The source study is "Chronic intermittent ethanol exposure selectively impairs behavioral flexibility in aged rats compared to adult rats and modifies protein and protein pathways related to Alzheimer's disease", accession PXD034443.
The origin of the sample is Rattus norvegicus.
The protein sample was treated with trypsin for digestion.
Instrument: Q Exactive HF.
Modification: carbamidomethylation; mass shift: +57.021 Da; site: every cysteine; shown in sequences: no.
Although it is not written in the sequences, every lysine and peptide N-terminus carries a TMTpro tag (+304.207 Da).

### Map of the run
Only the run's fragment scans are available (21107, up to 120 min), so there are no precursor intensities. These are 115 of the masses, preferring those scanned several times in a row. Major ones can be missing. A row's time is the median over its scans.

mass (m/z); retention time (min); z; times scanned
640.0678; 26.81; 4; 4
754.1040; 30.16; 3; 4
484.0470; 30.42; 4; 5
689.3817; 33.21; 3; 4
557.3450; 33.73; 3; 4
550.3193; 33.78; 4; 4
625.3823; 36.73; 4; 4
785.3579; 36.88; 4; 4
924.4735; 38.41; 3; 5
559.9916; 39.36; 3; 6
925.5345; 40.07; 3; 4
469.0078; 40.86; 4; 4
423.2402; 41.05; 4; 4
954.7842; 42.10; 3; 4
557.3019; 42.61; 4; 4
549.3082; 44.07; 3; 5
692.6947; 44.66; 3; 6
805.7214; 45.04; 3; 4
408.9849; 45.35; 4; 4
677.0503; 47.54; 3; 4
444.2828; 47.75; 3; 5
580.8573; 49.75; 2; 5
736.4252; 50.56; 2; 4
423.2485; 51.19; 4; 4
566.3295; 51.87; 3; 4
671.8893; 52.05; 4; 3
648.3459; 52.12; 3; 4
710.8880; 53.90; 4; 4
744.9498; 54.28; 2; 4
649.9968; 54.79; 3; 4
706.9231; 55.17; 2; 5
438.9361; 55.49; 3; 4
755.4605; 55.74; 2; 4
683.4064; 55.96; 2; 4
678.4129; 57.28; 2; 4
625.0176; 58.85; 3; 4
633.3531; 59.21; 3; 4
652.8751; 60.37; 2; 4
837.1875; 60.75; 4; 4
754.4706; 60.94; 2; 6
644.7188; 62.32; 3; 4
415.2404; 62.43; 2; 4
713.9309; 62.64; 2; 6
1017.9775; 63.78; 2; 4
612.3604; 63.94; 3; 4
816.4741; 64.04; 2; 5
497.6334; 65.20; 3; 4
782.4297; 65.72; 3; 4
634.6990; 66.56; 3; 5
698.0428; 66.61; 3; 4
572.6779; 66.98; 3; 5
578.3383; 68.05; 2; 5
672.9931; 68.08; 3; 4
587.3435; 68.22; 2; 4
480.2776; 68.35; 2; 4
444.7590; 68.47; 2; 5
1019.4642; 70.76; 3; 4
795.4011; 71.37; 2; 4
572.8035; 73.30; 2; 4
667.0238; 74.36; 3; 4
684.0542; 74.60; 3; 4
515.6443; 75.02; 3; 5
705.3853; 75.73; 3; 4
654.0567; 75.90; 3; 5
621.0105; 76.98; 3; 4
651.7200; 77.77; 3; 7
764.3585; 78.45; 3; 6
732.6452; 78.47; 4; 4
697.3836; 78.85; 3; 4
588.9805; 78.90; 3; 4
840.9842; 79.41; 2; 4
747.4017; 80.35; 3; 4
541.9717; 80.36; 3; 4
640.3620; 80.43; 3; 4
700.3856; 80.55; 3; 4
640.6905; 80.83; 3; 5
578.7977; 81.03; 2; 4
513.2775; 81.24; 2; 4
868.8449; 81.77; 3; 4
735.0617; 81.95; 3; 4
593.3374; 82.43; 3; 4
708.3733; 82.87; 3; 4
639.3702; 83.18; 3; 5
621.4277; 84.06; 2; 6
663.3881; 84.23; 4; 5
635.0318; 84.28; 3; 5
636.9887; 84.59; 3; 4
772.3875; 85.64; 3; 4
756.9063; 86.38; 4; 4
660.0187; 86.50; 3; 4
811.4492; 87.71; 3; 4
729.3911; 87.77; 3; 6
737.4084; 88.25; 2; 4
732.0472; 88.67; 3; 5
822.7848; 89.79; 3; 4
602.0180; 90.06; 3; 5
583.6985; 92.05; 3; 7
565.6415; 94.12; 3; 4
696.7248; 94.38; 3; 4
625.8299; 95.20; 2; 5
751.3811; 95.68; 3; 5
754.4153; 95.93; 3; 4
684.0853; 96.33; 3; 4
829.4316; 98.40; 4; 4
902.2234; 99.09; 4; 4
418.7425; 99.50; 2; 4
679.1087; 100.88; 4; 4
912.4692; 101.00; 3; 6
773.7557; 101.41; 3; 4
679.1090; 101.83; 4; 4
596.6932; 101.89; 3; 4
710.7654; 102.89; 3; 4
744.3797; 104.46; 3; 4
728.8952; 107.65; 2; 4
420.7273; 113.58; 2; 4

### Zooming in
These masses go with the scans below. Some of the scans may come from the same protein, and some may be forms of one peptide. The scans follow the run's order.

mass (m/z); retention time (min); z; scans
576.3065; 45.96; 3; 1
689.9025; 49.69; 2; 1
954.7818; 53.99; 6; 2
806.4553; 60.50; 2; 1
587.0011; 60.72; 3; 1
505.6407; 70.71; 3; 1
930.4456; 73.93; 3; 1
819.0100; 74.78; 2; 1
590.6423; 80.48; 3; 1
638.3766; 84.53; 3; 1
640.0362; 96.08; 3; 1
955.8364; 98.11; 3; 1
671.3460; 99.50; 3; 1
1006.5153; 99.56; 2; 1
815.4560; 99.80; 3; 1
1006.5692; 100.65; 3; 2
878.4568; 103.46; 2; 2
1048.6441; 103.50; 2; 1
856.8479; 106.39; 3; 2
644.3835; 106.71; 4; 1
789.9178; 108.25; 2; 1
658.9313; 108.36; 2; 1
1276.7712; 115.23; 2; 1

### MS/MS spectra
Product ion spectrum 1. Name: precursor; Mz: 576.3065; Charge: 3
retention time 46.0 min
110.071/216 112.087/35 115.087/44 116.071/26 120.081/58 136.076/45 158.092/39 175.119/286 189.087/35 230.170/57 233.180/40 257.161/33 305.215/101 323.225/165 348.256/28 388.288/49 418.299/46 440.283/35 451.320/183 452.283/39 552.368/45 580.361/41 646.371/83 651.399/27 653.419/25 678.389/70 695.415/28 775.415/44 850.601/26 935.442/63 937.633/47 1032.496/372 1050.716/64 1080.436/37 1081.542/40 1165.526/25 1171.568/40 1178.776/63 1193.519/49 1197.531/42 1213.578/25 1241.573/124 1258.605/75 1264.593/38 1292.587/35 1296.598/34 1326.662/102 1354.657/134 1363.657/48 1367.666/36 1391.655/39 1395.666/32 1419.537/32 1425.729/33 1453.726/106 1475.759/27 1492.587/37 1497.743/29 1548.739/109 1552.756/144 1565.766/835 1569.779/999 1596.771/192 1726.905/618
Annotation:
175.119 → y1 +R
646.371 → y5
775.415 → y6 +E
935.442 → y7 +C
1032.496 → y8 +P
452.283 → b1 +F
695.415 → b3 +SR
1081.542 → b6 +PCE
1241.573 → b7 +C
1354.657 → b8 +L
1453.726 → b9 +V
158.092 → y1-NH3
257.161 → y2-NH3
1171.568 → y9-NH3
1258.605 → y10-NH3
678.389 → b3-NH3
1213.578 → a7
1326.662 → a8
1425.729 → a9
1726.905 → precursor
112.087 → Imm-R-NH3
120.081 → Imm-F
305.215 → tag ion
Best hit: FSRPCECLVVR - firm, 99%
Source protein: BTB/POZ domain-containing protein KCTD1 (Kctd1, Q8R4G8)

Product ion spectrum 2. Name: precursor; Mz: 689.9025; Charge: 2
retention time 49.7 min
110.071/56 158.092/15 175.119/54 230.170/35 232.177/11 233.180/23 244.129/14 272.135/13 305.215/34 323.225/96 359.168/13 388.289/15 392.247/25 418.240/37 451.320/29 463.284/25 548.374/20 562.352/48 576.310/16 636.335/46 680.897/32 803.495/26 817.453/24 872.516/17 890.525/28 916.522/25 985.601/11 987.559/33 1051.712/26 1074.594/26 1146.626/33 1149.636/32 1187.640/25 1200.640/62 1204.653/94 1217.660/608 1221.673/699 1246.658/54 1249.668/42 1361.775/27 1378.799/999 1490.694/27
Annotation:
175.119 → y1 +R
576.310 → y5
817.453 → y7 +QL
916.522 → y8 +V
987.559 → y9 +A
392.247 → b1 +S
463.284 → b2 +A
562.352 → b3 +V
803.495 → b5 +QL
890.525 → b6 +S
158.092 → y1-NH3
272.135 → y2-NH3
359.168 → y3-NH3
872.516 → b6-H2O
985.601 → b7-H2O
680.897 → precursor-H2O(2+)
1378.799 → precursor
305.215 → tag ion
Best hit: SAVQLSLSNR - good, 90%
Source protein: Prostaglandin E synthase 2 (Ptges2, D4AE56)

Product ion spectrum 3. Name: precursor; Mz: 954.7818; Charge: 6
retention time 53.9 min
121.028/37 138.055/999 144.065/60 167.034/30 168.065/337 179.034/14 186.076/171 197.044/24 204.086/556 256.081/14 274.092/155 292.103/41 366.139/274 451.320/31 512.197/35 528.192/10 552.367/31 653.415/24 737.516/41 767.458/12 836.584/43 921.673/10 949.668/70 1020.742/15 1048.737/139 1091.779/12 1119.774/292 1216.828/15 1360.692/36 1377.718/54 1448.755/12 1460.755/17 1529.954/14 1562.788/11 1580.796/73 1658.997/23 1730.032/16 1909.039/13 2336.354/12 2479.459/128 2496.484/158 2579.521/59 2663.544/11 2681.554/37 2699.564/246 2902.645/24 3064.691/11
Annotation:
451.320 → y1 +K
552.367 → y2 +T
653.415 → y3 +T
767.458 → y4 +N
1377.718 → y10
1448.755 → y11 +A
737.516 → b1 +K
836.584 → b2 +V
949.668 → b3 +L
1048.737 → b4 +V
1119.774 → b5 +A
1216.828 → b6 +P
1529.954 → b9 +PSE
1658.997 → b10 +E
1730.032 → b11 +A
1360.692 → y10-NH3
921.673 → a3
1020.742 → a4
1091.779 → a5
138.055 → HexNAc fragment
144.065 → HexNAc fragment
168.065 → HexNAc-2H2O
186.076 → HexNAc-H2O
204.086 → HexNAc
274.092 → NeuAc-H2O
292.103 → NeuAc
366.139 → HexHexNAc
512.197 → HexHexNAcFuc
528.192 → Hex2HexNAc
2496.484 → Y0
2699.564 → Y1
2902.645 → Y2
3064.691 → Y3
Best hit: KVLVAPPSEEANTTK plus an N-glycan near 3227 Da; its composition is open - good, 90%
Source protein: Excitatory amino acid transporter 2 (Slc1a2, P31596)

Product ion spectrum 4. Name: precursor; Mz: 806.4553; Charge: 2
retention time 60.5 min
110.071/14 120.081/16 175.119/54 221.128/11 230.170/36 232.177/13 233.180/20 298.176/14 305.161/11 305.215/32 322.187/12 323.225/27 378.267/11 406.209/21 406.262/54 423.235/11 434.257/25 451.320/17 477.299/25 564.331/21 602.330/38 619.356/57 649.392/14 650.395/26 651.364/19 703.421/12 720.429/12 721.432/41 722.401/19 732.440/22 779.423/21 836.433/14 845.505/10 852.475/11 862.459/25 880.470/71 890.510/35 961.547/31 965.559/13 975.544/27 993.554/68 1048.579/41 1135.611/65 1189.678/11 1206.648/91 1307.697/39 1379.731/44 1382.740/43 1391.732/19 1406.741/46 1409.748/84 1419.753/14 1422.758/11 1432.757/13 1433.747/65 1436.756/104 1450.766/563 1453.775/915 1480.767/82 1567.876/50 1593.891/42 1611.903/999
Annotation:
175.119 → y1 +R
322.187 → y2 +F
423.235 → y3 +T
619.356 → y5 +PV
732.440 → y6 +L
890.510 → y8 +GT
961.547 → y9 +A
1048.579 → y10 +S
1135.611 → y11 +S
1206.648 → y12 +A
406.262 → b1 +T
477.299 → b2 +A
564.331 → b3 +S
651.364 → b4 +S
722.401 → b5 +A
779.423 → b6 +G
880.470 → b7 +T
993.554 → b8 +L
1189.678 → b10 +PV
305.161 → y2-NH3
406.209 → y3-NH3
602.330 → y5-NH3
862.459 → b7-H2O
975.544 → b8-H2O
378.267 → a1
852.475 → a7
965.559 → a8
1611.903 → precursor
298.176 → internal-PVT
120.081 → Imm-F
305.215 → tag ion
Best hit: TASSAGTLPVTFR - firm, 99%
Source protein: Excitatory amino acid transporter 2 (Slc1a2, P31596)

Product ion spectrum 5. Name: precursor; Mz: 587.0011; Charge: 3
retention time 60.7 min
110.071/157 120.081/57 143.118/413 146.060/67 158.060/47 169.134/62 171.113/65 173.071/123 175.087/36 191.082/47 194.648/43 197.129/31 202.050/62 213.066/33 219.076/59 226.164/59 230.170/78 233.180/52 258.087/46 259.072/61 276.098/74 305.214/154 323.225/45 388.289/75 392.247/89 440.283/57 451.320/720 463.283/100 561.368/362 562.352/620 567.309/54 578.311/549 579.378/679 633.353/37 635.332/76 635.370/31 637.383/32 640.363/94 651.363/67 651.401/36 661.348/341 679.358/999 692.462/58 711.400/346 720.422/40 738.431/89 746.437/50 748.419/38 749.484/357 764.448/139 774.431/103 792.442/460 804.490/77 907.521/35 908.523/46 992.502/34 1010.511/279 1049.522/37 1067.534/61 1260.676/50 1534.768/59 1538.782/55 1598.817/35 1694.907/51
Annotation:
451.320 → y1 +K
226.164 → y1(2+)
579.378 → y2 +Q
692.462 → y3 +I
749.484 → y4 +G
392.247 → b1 +S
463.283 → b2 +A
578.311 → b3 +D
679.358 → b4 +T
792.442 → b5 +L
1010.511 → b6 +W(+31.99)
1067.534 → b7 +G
561.368 → y2-H2O
562.352 → y2-NH3
661.348 → b4-H2O
774.431 → b5-H2O
992.502 → b6-H2O
1049.522 → b7-H2O
651.363 → a4
764.448 → a5
143.118 → internal-GI-CO
171.113 → internal-GI
276.098 → internal-W(+31.99)G
305.214 → tag ion
Best hit: SADTLW(+31.99)GIQK - good, 90%
Source protein: L-lactate dehydrogenase A chain (Ldha, P04642)

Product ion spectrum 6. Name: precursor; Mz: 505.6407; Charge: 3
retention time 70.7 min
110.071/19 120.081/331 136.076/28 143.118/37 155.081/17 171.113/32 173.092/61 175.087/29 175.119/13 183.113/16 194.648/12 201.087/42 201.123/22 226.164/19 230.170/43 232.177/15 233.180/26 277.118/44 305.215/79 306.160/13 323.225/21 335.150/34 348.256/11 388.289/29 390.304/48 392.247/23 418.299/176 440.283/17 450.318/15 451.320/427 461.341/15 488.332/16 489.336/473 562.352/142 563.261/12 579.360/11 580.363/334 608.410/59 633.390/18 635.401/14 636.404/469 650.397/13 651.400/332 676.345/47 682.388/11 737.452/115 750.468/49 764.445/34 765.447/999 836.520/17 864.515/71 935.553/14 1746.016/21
Annotation:
451.320 → y1 +K
226.164 → y1(2+)
580.363 → y2 +E
651.400 → y3 +A
750.468 → y4 +V
418.299 → b1 +L
489.336 → b2 +A
636.404 → b3 +F
765.447 → b4 +E
864.515 → b5 +V
935.553 → b6 +A
562.352 → y2-H2O
633.390 → y3-H2O
390.304 → a1
461.341 → a2
608.410 → a3
737.452 → a4
836.520 → a5
143.118 → internal-VA-CO
171.113 → internal-VA
173.092 → internal-AE-CO
201.087 → internal-AE
277.118 → internal-FE
120.081 → Imm-F
305.215 → tag ion
Best hit: LAFEVAEK - firm, 99%
Source protein: MICAL-like protein 1 (Micall1, D3ZQL6)

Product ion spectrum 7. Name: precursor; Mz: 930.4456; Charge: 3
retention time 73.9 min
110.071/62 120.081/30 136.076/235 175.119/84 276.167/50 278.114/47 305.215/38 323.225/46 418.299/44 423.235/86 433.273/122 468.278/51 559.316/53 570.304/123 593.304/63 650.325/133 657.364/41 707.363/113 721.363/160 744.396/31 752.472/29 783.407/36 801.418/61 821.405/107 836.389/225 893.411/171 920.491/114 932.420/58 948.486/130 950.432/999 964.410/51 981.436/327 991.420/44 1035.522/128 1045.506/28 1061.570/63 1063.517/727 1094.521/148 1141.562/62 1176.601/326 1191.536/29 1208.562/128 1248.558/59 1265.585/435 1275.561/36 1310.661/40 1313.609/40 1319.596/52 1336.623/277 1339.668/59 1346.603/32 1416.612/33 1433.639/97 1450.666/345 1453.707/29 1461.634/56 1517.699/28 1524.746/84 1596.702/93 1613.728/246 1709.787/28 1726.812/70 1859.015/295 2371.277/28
Annotation:
175.119 → y1 +R
276.167 → y2 +T
423.235 → y3 +F
570.304 → y4 +F
707.363 → y5 +H
821.405 → y6 +N
981.436 → y7 +C
1094.521 → y8 +I
1208.562 → y9 +N
1265.585 → y10 +G
1336.623 → y11 +A
1450.666 → y12 +N
1613.728 → y13 +Y
1726.812 → y14 +L
433.273 → b1 +Q
593.304 → b2 +C
650.325 → b3 +G
721.363 → b4 +A
836.389 → b5 +D
893.411 → b6 +G
950.432 → b7 +G
1063.517 → b8 +L
1176.601 → b9 +L
1339.668 → b10 +Y
1453.707 → b11 +N
1524.746 → b12 +A
964.410 → y7-NH3
1191.536 → y9-NH3
1248.558 → y10-NH3
1319.596 → y11-NH3
1433.639 → y12-NH3
1596.702 → y13-NH3
1709.787 → y14-NH3
932.420 → b7-H2O
1045.506 → b8-H2O
1035.522 → a8
278.114 → internal-YN
110.071 → Imm-H
120.081 → Imm-F
136.076 → Imm-Y
305.215 → tag ion
Best hit: QCGADGGLLYNAGNICNHFFTR - firm, 99%
Source protein: UDP-N-acetylhexosamine pyrophosphorylase-like protein 1 (Uap1l1, B5DEH4)

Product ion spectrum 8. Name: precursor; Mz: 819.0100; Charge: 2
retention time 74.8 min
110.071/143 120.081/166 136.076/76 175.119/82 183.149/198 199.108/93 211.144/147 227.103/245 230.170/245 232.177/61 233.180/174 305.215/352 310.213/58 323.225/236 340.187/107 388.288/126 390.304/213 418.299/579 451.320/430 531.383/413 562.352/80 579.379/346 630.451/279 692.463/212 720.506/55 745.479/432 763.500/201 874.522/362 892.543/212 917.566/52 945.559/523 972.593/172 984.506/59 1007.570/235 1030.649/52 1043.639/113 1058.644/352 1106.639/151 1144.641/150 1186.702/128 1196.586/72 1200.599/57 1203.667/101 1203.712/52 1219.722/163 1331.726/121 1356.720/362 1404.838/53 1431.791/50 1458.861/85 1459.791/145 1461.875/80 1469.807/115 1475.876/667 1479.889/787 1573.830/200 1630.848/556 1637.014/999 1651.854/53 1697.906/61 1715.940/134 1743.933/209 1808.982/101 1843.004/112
Annotation:
451.320 → y1 +K
579.379 → y2 +Q
692.463 → y3 +I
763.500 → y4 +A
892.543 → y5 +E
1007.570 → y6 +D
1106.639 → y7 +V
1219.722 → y8 +L
418.299 → b1 +L
531.383 → b2 +L
630.451 → b3 +V
745.479 → b4 +D
874.522 → b5 +E
945.559 → b6 +A
1058.644 → b7 +I
1186.702 → b8 +Q
562.352 → y2-NH3
390.304 → a1
917.566 → a6
1030.649 → a7
1637.014 → precursor
305.215 → tag ion
Best hit: LLVDEAIQK - firm, 99%
Source protein: Serine--tRNA ligase, cytoplasmic (Sars1, Q6P799)

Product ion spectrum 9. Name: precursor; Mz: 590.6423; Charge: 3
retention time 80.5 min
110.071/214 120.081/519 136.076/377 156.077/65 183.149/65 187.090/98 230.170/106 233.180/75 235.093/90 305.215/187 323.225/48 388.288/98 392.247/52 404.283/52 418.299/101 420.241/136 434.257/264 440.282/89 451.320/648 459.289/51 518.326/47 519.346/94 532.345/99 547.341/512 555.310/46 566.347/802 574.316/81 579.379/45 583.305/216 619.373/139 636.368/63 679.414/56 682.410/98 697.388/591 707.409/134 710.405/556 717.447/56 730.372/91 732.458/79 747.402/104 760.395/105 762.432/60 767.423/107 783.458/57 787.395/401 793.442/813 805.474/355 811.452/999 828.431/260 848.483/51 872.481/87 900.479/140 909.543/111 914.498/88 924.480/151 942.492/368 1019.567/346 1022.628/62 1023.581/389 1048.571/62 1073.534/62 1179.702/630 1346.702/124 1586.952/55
Annotation:
451.320 → y1 +K
566.347 → y2 +D
697.388 → y3 +M
828.431 → y4 +M
434.257 → b1 +E
547.341 → b2 +L
710.405 → b3 +Y
811.452 → b4 +T
942.492 → b5 +M
1073.534 → b6 +M
793.442 → b4-H2O
924.480 → b5-H2O
519.346 → a2
682.410 → a3
783.458 → a4
914.498 → a5
136.076 → Imm-Y
305.215 → tag ion
Best hit: ELYTMMMDK - firm, 99%
Source protein: Ubiquitin carboxyl-terminal hydrolase 8 (Usp8, D3ZN39)

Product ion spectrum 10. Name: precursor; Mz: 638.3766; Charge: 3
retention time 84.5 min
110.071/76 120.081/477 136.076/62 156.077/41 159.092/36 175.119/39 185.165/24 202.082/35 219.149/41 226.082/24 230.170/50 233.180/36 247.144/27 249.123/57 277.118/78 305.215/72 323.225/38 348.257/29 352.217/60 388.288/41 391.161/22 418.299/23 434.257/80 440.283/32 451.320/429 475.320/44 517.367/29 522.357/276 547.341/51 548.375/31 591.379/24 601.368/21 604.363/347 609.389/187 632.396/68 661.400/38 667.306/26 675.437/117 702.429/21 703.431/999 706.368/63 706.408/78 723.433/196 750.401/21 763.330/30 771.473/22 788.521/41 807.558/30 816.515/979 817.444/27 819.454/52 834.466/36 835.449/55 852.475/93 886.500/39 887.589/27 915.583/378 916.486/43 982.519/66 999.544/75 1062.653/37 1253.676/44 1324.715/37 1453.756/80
Annotation: none made
Best hit: no reliable match

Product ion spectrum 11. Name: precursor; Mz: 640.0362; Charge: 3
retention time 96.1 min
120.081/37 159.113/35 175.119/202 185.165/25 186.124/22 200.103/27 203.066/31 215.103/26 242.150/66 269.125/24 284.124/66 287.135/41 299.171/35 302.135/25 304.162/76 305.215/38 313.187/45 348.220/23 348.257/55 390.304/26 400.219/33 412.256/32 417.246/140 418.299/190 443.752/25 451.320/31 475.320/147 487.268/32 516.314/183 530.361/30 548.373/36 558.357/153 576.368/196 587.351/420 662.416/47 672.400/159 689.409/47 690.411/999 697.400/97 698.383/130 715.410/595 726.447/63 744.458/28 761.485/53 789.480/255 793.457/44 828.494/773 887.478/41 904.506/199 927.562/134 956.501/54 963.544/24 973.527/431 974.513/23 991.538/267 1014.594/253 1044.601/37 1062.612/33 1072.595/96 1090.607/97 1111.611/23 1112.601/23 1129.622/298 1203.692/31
Annotation:
175.119 → y1 +R
304.162 → y2 +E
417.246 → y3 +I
516.314 → y4 +V
587.351 → y5 +A
715.410 → y6 +Q
828.494 → y7 +L
927.562 → y8 +V
1014.594 → y9 +S
1129.622 → y10 +D
418.299 → b1 +L
475.320 → b2 +G
576.368 → b3 +T
690.411 → b4 +N
789.480 → b5 +V
904.506 → b6 +D
991.538 → b7 +S
1090.607 → b8 +V
1203.692 → b9 +L
287.135 → y2-NH3
400.219 → y3-NH3
697.400 → y6-H2O
698.383 → y6-NH3
1111.611 → y10-H2O
1112.601 → y10-NH3
558.357 → b3-H2O
672.400 → b4-H2O
887.478 → b6-NH3
973.527 → b7-H2O
974.513 → b7-NH3
1072.595 → b8-H2O
390.304 → a1
548.373 → a3
662.416 → a4
761.485 → a5
963.544 → a7
1062.612 → a8
200.103 → internal-QA
203.066 → internal-DS
215.103 → internal-VD
242.150 → internal-LQ
284.124 → internal-VDS-H2O
299.171 → internal-QAV
302.135 → internal-VDS
313.187 → internal-LQA
412.256 → internal-VLQA
305.215 → tag ion
Best hit: LGTNVDSVLQAVIER - firm, 99%
Source protein: Similar to expressed sequence AA407526 isoform a (Predicted) (Guf1, A6JD91)

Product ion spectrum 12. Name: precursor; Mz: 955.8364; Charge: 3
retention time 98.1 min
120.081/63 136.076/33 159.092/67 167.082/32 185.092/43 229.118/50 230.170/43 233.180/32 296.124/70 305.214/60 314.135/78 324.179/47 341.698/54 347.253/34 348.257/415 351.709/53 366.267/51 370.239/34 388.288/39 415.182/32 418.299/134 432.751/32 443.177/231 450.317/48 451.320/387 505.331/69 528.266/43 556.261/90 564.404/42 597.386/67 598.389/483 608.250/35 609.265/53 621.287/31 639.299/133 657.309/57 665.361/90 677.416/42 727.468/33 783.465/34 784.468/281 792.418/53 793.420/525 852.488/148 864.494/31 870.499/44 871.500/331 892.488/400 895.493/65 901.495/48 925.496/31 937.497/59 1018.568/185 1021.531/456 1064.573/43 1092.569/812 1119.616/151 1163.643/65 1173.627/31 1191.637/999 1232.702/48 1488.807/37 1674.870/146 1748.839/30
Annotation:
451.320 → y1 +K
598.389 → y2 +F
784.468 → y3 +W
871.500 → y4 +S
1018.568 → y5 +F
1119.616 → y6 +T
1232.702 → y7 +L
1674.870 → y11
418.299 → b1 +I
505.331 → b2 +S
665.361 → b3 +C
793.420 → b4 +Q
892.488 → b5 +V
1021.531 → b6 +E
1092.569 → b7 +A
1191.637 → b8 +V
1173.627 → b8-H2O
864.494 → a5
1064.573 → a7
1163.643 → a8
167.082 → internal-PS-H2O
185.092 → internal-PS
229.118 → internal-VE
296.124 → internal-PSE-H2O
314.135 → internal-PSE
443.177 → internal-PSEE
556.261 → internal-PSEEL
657.309 → internal-PSEELT
120.081 → Imm-F
159.092 → Imm-W
305.214 → tag ion
Best hit: ISCQVEAVPSEELTFSWFK - firm, 99%
Source protein: MAM domain-containing glycosylphosphatidylinositol anchor protein 2 (Mdga2, P60756)

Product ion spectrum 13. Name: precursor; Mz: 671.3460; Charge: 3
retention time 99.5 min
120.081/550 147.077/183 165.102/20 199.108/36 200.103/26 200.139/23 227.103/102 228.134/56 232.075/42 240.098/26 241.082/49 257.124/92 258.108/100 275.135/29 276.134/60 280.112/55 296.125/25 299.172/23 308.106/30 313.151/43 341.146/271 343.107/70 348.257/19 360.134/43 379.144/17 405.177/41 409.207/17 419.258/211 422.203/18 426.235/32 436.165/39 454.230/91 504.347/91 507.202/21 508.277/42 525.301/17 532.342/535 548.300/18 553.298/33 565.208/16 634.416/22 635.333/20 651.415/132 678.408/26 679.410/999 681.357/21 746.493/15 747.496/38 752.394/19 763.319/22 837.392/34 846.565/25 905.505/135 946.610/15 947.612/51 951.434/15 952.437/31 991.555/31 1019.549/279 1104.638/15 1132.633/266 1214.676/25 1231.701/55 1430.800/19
Annotation:
147.077 → y1 +Q
275.135 → y2 +Q
422.203 → y3 +F
419.258 → b1 +N
532.342 → b2 +L
679.410 → b3 +F
905.505 → b5 +PE
1019.549 → b6 +N
1132.633 → b7 +L
1231.701 → b8 +V
1430.800 → b10 +QA
257.124 → y2-H2O
258.108 → y2-NH3
405.177 → y3-NH3
565.208 → y4-NH3
1214.676 → b8-NH3
504.347 → a2
651.415 → a3
991.555 → a6
1104.638 → a7
199.108 → internal-PE-CO
200.103 → internal-QA
200.139 → internal-NL-CO
227.103 → internal-PE
228.134 → internal-NL
232.075 → internal-AC
276.134 → internal-FQ
280.112 → internal-CF-CO
299.172 → internal-VQA
308.106 → internal-CF
341.146 → internal-PEN
360.134 → internal-QAC
379.144 → internal-ACF
436.165 → internal-CFQ
454.230 → internal-PENL
507.202 → internal-QACF
553.298 → internal-PENLV
681.357 → internal-PENLVQ
120.081 → Imm-F
Best hit: NLFPENLVQACFQQ - firm, 99%
Source protein: Excitatory amino acid transporter 2 (Slc1a2, P31596)

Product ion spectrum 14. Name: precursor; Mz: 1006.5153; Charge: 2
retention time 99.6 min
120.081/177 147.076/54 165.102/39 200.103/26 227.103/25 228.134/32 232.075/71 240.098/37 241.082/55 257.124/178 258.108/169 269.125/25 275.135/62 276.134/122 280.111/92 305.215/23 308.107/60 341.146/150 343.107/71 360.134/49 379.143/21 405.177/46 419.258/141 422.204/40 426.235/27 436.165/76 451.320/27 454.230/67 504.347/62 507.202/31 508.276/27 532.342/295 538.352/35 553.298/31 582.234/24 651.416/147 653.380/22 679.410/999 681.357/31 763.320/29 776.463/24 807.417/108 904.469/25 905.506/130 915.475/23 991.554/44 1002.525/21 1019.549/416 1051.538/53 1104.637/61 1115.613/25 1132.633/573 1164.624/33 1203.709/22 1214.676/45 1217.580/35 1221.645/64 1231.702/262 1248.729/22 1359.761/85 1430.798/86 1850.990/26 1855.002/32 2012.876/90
The same neutral mass as scan 13, in a different charge state and at about the same time. Shared peaks include that scan's b5, b6, b7, b8, b10, y1, y2 and y3.
Annotation:
147.076 → y1 +Q
275.135 → y2 +Q
422.204 → y3 +F
582.234 → y4 +C
419.258 → b1 +N
532.342 → b2 +L
679.410 → b3 +F
776.463 → b4 +P
905.506 → b5 +E
1019.549 → b6 +N
1132.633 → b7 +L
1231.702 → b8 +V
1359.761 → b9 +Q
1430.798 → b10 +A
257.124 → y2-H2O
258.108 → y2-NH3
405.177 → y3-NH3
1002.525 → b6-NH3
1115.613 → b7-NH3
1214.676 → b8-NH3
504.347 → a2
651.416 → a3
991.554 → a6
1104.637 → a7
1203.709 → a8
200.103 → internal-QA
227.103 → internal-PE
228.134 → internal-NL
232.075 → internal-AC
276.134 → internal-FQ
280.111 → internal-CF-CO
308.107 → internal-CF
341.146 → internal-PEN
360.134 → internal-QAC
379.143 → internal-ACF
436.165 → internal-CFQ
454.230 → internal-PENL
507.202 → internal-QACF
553.298 → internal-PENLV
681.357 → internal-PENLVQ
120.081 → Imm-F
305.215 → tag ion
Best hit: NLFPENLVQACFQQ - firm, 99%
Source protein: Excitatory amino acid transporter 2 (Slc1a2, P31596)

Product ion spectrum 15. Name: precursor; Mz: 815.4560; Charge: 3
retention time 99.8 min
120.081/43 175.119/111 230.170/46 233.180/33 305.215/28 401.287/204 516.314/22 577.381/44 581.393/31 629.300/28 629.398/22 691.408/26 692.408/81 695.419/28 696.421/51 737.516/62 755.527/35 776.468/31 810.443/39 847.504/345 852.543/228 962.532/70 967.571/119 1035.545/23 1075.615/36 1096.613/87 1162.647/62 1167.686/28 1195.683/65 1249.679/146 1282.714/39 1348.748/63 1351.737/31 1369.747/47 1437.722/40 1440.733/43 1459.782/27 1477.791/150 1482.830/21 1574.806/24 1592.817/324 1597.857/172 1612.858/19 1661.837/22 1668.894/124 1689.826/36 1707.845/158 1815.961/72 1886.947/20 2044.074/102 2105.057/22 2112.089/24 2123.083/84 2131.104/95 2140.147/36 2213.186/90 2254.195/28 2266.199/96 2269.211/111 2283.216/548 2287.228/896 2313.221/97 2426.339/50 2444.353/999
Annotation:
175.119 → y1 +R
401.287 → y3 +LI
516.314 → y4 +D
629.398 → y5 +L
776.468 → y6 +F
847.504 → y7 +A
962.532 → y8 +D
1075.615 → y9 +L
1162.647 → y10 +S
1249.679 → y11 +S
1348.748 → y12 +V
1477.791 → y13 +E
1592.817 → y14 +D
1707.845 → y15 +N(+0.98)
737.516 → b1 +K
852.543 → b2 +N(+0.98)
967.571 → b3 +D
1096.613 → b4 +E
1195.683 → b5 +V
1282.714 → b6 +S
1369.747 → b7 +S
1482.830 → b8 +L
1597.857 → b9 +D
1668.894 → b10 +A
1815.961 → b11 +F
2044.074 → b13 +LD
1459.782 → y13-H2O
1574.806 → y14-H2O
1689.826 → y15-H2O
1351.737 → b7-H2O
2140.147 → b14-NH3
1167.686 → a5
2444.353 → precursor
120.081 → Imm-F
305.215 → tag ion
Best hit: KN(+0.98)DEVSSLDAFLDLIR - firm, 99%
Source protein: Excitatory amino acid transporter 2 (Slc1a2, P31596)

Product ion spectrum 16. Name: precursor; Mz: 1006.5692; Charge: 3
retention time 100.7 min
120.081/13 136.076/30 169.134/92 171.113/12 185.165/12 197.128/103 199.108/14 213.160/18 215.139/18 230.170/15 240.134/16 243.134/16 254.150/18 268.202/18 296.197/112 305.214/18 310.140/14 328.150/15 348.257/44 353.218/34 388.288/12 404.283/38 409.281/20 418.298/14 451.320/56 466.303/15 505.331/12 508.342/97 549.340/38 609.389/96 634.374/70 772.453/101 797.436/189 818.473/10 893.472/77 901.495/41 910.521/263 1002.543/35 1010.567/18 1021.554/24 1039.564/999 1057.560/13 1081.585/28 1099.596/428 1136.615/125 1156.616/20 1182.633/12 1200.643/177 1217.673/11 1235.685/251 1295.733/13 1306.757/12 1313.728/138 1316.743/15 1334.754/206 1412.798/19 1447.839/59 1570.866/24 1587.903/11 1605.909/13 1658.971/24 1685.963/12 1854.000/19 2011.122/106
Annotation:
451.320 → y1 +K
508.342 → y2 +G
609.389 → y3 +T
772.453 → y4 +Y
901.495 → y5 +E
1002.543 → y6 +T
1099.596 → y7 +P
1200.643 → y8 +T
1313.728 → y9 +I
1412.798 → y10 +V
1570.866 → y12 +GT
404.283 → b1 +V
505.331 → b2 +T
634.374 → b3 +E
797.436 → b4 +Y
910.521 → b5 +L
1039.564 → b6 +E
1136.615 → b7 +P
1235.685 → b8 +V
1334.754 → b9 +V
1447.839 → b10 +L
1605.909 → b12 +GT
1081.585 → y7-H2O
1182.633 → y8-H2O
1021.554 → b6-H2O
1217.673 → b8-H2O
1316.743 → b9-H2O
1587.903 → b12-H2O
1306.757 → a9
169.134 → internal-PV-CO
171.113 → internal-LG
185.165 → internal-VL-CO
197.128 → internal-PV
199.108 → internal-TP
213.160 → internal-VL
215.139 → internal-IT
243.134 → internal-LE
296.197 → internal-PVV
310.140 → internal-PTE-H2O
328.150 → internal-PTE
409.281 → internal-PVVL
466.303 → internal-PVVLG
136.076 → Imm-Y
305.214 → tag ion
Best hit: VTEYLEPVVLGTVITPTEYTGK - firm, 99%
Source protein: Similar to expressed sequence AA407526 isoform a (Predicted) (Guf1, A6JD91)

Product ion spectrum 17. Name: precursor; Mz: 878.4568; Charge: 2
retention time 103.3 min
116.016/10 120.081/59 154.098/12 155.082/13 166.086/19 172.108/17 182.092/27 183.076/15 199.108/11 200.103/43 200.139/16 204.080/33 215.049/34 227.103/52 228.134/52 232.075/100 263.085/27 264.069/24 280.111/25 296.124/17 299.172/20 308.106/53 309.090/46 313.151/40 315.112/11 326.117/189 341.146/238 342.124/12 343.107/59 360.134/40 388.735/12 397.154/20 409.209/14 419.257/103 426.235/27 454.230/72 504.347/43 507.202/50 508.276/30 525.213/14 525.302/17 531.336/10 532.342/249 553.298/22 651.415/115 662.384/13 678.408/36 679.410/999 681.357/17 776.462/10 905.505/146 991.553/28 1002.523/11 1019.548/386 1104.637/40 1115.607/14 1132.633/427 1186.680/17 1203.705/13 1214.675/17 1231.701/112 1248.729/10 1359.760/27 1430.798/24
Relative to scan 14, the neutral mass is about 256.12 Da lighter. Recurring here: that scan's b3, b4, b5, b6, b7, b8, b9 and b10. Shifted by that mass: scan 14's y3 to 166.086 (y1 here), y4 to 326.117 (y2 here).
Annotation:
166.086 → y1 +F
326.117 → y2 +C
397.154 → y3 +A
525.213 → y4 +Q
419.257 → b1 +N
532.342 → b2 +L
679.410 → b3 +F
776.462 → b4 +P
905.505 → b5 +E
1019.548 → b6 +N
1132.633 → b7 +L
1231.701 → b8 +V
1359.760 → b9 +Q
1430.798 → b10 +A
308.106 → y2-H2O
507.202 → y4-H2O
662.384 → b3-NH3
1002.523 → b6-NH3
1115.607 → b7-NH3
1214.675 → b8-NH3
504.347 → a2
651.415 → a3
991.553 → a6
1104.637 → a7
1203.705 → a8
172.108 → internal-QA-CO
199.108 → internal-PE-CO
200.103 → internal-QA
200.139 → internal-NL-CO
204.080 → internal-AC-CO
227.103 → internal-PE
228.134 → internal-NL
232.075 → internal-AC
299.172 → internal-VQA
341.146 → internal-PEN
360.134 → internal-QAC
454.230 → internal-PENL
553.298 → internal-PENLV
681.357 → internal-PENLVQ
120.081 → Imm-F
Best hit: NLFPENLVQACF - firm, 99%
Source protein: Excitatory amino acid transporter 2 (Slc1a2, P31596)

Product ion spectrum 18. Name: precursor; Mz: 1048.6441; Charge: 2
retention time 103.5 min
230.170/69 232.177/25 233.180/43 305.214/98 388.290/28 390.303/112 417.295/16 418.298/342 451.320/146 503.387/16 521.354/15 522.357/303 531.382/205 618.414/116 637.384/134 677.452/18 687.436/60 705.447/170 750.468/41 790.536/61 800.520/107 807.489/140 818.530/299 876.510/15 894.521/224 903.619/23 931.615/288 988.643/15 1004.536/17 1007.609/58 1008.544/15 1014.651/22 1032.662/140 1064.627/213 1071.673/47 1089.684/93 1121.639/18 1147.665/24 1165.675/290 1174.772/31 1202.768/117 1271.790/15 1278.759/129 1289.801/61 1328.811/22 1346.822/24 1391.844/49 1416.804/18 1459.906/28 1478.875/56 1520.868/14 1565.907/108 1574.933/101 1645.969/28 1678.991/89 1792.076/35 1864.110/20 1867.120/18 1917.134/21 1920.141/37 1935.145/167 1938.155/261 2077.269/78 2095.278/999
Annotation:
451.320 → y1 +K
522.357 → y2 +A
637.384 → y3 +D
750.468 → y4 +L
807.489 → y5 +G
894.521 → y6 +S
1007.609 → y7 +L
1064.627 → y8 +G
1165.675 → y9 +T
1278.759 → y10 +I
1391.844 → y11 +L
1478.875 → y12 +S
1565.907 → y13 +S
1678.991 → y14 +I
418.298 → b1 +I
531.382 → b2 +I
618.414 → b3 +S
705.447 → b4 +S
818.530 → b5 +L
931.615 → b6 +I
1032.662 → b7 +T
1089.684 → b8 +G
1202.768 → b9 +L
1289.801 → b10 +S
1346.822 → b11 +G
1459.906 → b12 +L
1574.933 → b13 +D
1645.969 → b14 +A
876.510 → y6-H2O
1147.665 → y9-H2O
687.436 → b4-H2O
800.520 → b5-H2O
1014.651 → b7-H2O
1071.673 → b8-H2O
1271.790 → b10-H2O
1328.811 → b11-H2O
390.303 → a1
503.387 → a2
677.452 → a4
790.536 → a5
903.619 → a6
1174.772 → a9
305.214 → tag ion
Best hit: IISSLITGLSGLDAK - firm, 99%
Source protein: Excitatory amino acid transporter 2 (Slc1a2, P31596)

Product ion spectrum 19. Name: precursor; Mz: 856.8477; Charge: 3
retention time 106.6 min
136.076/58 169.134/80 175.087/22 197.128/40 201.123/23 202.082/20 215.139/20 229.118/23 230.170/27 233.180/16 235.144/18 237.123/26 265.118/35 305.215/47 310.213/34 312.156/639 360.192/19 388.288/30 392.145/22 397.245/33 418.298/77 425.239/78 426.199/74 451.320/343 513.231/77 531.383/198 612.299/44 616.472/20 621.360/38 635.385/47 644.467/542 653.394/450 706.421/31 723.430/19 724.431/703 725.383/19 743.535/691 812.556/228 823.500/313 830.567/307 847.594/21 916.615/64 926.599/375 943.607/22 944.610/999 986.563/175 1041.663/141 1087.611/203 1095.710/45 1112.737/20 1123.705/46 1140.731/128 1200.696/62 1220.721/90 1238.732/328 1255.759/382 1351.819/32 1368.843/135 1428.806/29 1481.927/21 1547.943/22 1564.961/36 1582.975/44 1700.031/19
Annotation:
451.320 → y1 +K
653.394 → y2 +W(+15.99)
724.431 → y3 +A
823.500 → y4 +V
986.563 → y5 +Y
1087.611 → y6 +T
1200.696 → y7 +L
1428.806 → y9 +DI
418.298 → b1 +L
531.383 → b2 +L
644.467 → b3 +I
743.535 → b4 +V
830.567 → b5 +S
944.610 → b6 +N
1041.663 → b7 +P
1140.731 → b8 +V
1255.759 → b9 +D
1368.843 → b10 +I
1481.927 → b11 +L
1582.975 → b12 +T
635.385 → y2-H2O
706.421 → y3-H2O
812.556 → b5-H2O
926.599 → b6-H2O
1123.705 → b8-NH3
1238.732 → b9-NH3
1351.819 → b10-NH3
1564.961 → b12-H2O
616.472 → a3
916.615 → a6
1112.737 → a8
169.134 → internal-PV-CO
197.128 → internal-PV
201.123 → internal-DI-CO
202.082 → internal-SN
215.139 → internal-LT
229.118 → internal-DI
237.123 → internal-TY-CO
265.118 → internal-TY
312.156 → internal-PVD
425.239 → internal-PVDI
426.199 → internal-NPVD
136.076 → Imm-Y
305.215 → tag ion
Best hit: LLIVSNPVDILTYVAW(+15.99)K - fair, 75%; else IIIVSNPVDILTYVAW(+15.99)K - speculative, 10%
Source protein: L-lactate dehydrogenase A chain (Ldha, P04642)

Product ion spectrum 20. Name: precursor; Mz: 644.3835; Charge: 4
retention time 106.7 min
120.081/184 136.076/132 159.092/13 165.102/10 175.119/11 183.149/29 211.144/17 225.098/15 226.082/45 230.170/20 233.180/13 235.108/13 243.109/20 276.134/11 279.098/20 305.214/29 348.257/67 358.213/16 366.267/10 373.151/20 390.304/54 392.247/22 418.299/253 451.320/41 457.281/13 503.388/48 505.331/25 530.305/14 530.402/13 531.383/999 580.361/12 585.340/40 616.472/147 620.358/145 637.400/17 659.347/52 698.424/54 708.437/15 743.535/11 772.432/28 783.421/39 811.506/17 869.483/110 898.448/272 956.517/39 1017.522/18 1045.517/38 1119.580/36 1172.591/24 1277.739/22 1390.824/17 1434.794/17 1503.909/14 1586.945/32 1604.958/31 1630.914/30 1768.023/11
Annotation:
451.320 → y1 +K
637.400 → y2 +W
708.437 → y3 +A
1434.794 → y9
1630.914 → y11 +PV
418.299 → b1 +L
531.383 → b2 +L
743.535 → b4 +IV
1277.739 → b9
1390.824 → b10 +I
1503.909 → b11 +L
1604.958 → b12 +T
1768.023 → b13 +Y
1586.945 → b12-H2O
390.304 → a1
503.388 → a2
616.472 → a3
136.076 → Imm-Y
159.092 → Imm-W
305.214 → tag ion
Best hit: LLIVSNPVDILTYVAWK with a sodium ion in place of a proton (+21.982 Da); the site is not settled - fair, 75%; else IIIVSNPVDILTYVAWK plus a sodium ion in place of a proton (+21.982 Da), site not determined - speculative, 10%
Source protein: L-lactate dehydrogenase A chain (Ldha, P04642)

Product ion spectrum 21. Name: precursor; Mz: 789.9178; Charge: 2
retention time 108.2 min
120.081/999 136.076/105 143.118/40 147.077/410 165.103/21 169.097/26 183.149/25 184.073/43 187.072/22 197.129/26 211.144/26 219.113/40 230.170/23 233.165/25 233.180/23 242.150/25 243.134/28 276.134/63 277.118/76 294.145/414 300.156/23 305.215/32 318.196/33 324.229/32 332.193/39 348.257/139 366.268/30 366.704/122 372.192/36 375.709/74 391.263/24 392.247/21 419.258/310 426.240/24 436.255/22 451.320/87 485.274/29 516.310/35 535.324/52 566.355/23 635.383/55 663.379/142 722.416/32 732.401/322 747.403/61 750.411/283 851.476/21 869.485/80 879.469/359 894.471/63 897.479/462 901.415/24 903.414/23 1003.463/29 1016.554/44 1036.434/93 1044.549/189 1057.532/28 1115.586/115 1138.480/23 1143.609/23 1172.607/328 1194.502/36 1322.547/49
Annotation:
147.077 → y1 +Q
294.145 → y2 +F
419.258 → b1 +N
516.310 → b2 +P
663.379 → b3 +F
750.411 → b4 +S
897.479 → b5 +F
1044.549 → b6 +F
1115.586 → b7 +A
1172.607 → b8 +G
276.134 → y2-H2O
277.118 → y2-NH3
732.401 → b4-H2O
879.469 → b5-H2O
391.263 → a1
635.383 → a3
722.416 → a4
869.485 → a5
1016.554 → a6
219.113 → internal-FA
242.150 → internal-AGI
120.081 → Imm-F
305.215 → tag ion
Best hit: NPFSFFAGIFQ - firm, 99%
Source protein: Excitatory amino acid transporter 2 (Slc1a2, P31596)

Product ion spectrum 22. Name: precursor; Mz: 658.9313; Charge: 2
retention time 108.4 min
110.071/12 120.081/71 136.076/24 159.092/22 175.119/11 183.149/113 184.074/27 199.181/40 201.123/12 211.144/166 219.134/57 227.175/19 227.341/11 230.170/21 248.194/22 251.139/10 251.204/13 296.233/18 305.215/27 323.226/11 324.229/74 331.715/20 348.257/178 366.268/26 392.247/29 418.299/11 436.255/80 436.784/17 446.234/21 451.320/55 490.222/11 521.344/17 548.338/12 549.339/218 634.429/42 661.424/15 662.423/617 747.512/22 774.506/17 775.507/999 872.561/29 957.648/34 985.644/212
Annotation:
219.134 → y2 +IS
436.255 → b1 +M
549.339 → b2 +L
662.423 → b3 +I
775.507 → b4 +L
872.561 → b5 +P
985.644 → b6 +L
201.123 → y2-H2O
521.344 → a2
634.429 → a3
747.512 → a4
957.648 → a6
183.149 → internal-LP-CO
199.181 → internal-LI-CO
211.144 → internal-LP
227.175 → internal-LI
324.229 → internal-ILP
305.215 → tag ion
Best hit: MLILPLIIS - firm, 99%
Source protein: Excitatory amino acid transporter 2 (Slc1a2, P31596)

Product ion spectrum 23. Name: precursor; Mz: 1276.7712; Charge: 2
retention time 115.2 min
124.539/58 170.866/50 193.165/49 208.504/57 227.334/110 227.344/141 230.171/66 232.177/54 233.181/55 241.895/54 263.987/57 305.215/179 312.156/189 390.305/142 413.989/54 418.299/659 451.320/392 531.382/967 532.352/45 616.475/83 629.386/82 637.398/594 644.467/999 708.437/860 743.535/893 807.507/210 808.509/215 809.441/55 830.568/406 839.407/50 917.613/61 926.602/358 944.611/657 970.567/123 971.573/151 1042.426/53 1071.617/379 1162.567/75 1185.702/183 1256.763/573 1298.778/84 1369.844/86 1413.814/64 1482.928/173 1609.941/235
Annotation:
451.320 → y1 +K
637.398 → y2 +W
708.437 → y3 +A
807.507 → y4 +V
970.567 → y5 +Y
1071.617 → y6 +T
418.299 → b1 +L
531.382 → b2 +L
644.467 → b3 +I
743.535 → b4 +V
830.568 → b5 +S
944.611 → b6 +N
926.602 → b6-H2O
390.305 → a1
616.475 → a3
312.156 → internal-PVD
305.215 → tag ion
808.509 → y4 13C
Best hit: LLIVSNPVDILTYVAWK - good, 90%; else IIIVSNPVDILTYVAWK - speculative, 5%
Source protein: L-lactate dehydrogenase A chain (Ldha, P04642)

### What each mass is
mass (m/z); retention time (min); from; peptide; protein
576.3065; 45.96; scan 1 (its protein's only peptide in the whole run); FSRPCECLVVR; Kctd1 (rests on one peptide)
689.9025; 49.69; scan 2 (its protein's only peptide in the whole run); SAVQLSLSNR; Ptges2 (rests on one peptide)
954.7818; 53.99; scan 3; KVLVAPPSEEANTTK, glycosylated (about 3227 Da of glycan, composition uncertain); Slc1a2
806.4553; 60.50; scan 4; TASSAGTLPVTFR; Slc1a2
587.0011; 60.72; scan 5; SADTLW(+31.99)GIQK; Ldha
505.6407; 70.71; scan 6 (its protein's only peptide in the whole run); LAFEVAEK; Micall1 (rests on one peptide)
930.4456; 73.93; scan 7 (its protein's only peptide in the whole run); QCGADGGLLYNAGNICNHFFTR; Uap1l1 (rests on one peptide)
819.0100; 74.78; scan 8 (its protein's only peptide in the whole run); LLVDEAIQK; Sars1 (rests on one peptide)
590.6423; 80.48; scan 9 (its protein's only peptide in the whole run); ELYTMMMDK; Usp8 (rests on one peptide)
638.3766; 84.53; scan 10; unknown; -
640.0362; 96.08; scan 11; LGTNVDSVLQAVIER; Guf1
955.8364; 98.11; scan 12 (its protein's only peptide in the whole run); ISCQVEAVPSEELTFSWFK; Mdga2 (rests on one peptide)
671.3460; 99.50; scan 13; NLFPENLVQACFQQ; Slc1a2
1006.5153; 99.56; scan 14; NLFPENLVQACFQQ; Slc1a2
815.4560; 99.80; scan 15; KN(+0.98)DEVSSLDAFLDLIR; Slc1a2
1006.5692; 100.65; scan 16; VTEYLEPVVLGTVITPTEYTGK; Guf1
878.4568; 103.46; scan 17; NLFPENLVQACF; Slc1a2
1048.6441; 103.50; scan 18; IISSLITGLSGLDAK; Slc1a2
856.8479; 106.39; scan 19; LLIVSNPVDILTYVAW(+15.99)K (I or L uncertain); Ldha
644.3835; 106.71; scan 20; LLIVSNPVDILTYVAWK with a sodium ion in place of a proton (+21.982 Da) (unlocalised) (I or L uncertain); Ldha
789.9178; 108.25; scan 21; NPFSFFAGIFQ; Slc1a2
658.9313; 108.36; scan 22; MLILPLIIS; Slc1a2
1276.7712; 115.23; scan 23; LLIVSNPVDILTYVAWK; Ldha

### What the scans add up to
- Scans 3, 4, 13, 14, 15, 17, 18, 21 and 22: 8 peptides of Excitatory amino acid transporter 2 (Slc1a2, P31596). These scans cover residues 91-111, 158-187, 194-208, 342-352 and 360-372 of its 573 residues.
- Scans 5, 19, 20 and 23: 2 peptides of L-lactate dehydrogenase A chain (Ldha, P04642). These scans cover residues 133-149 and 319-328 of its 332 residues.
- Scans 11 and 16: 2 peptides of Similar to expressed sequence AA407526 isoform a (Predicted) (Guf1, A6JD91). These scans cover residues 218-232 and 456-477 of its 659 residues.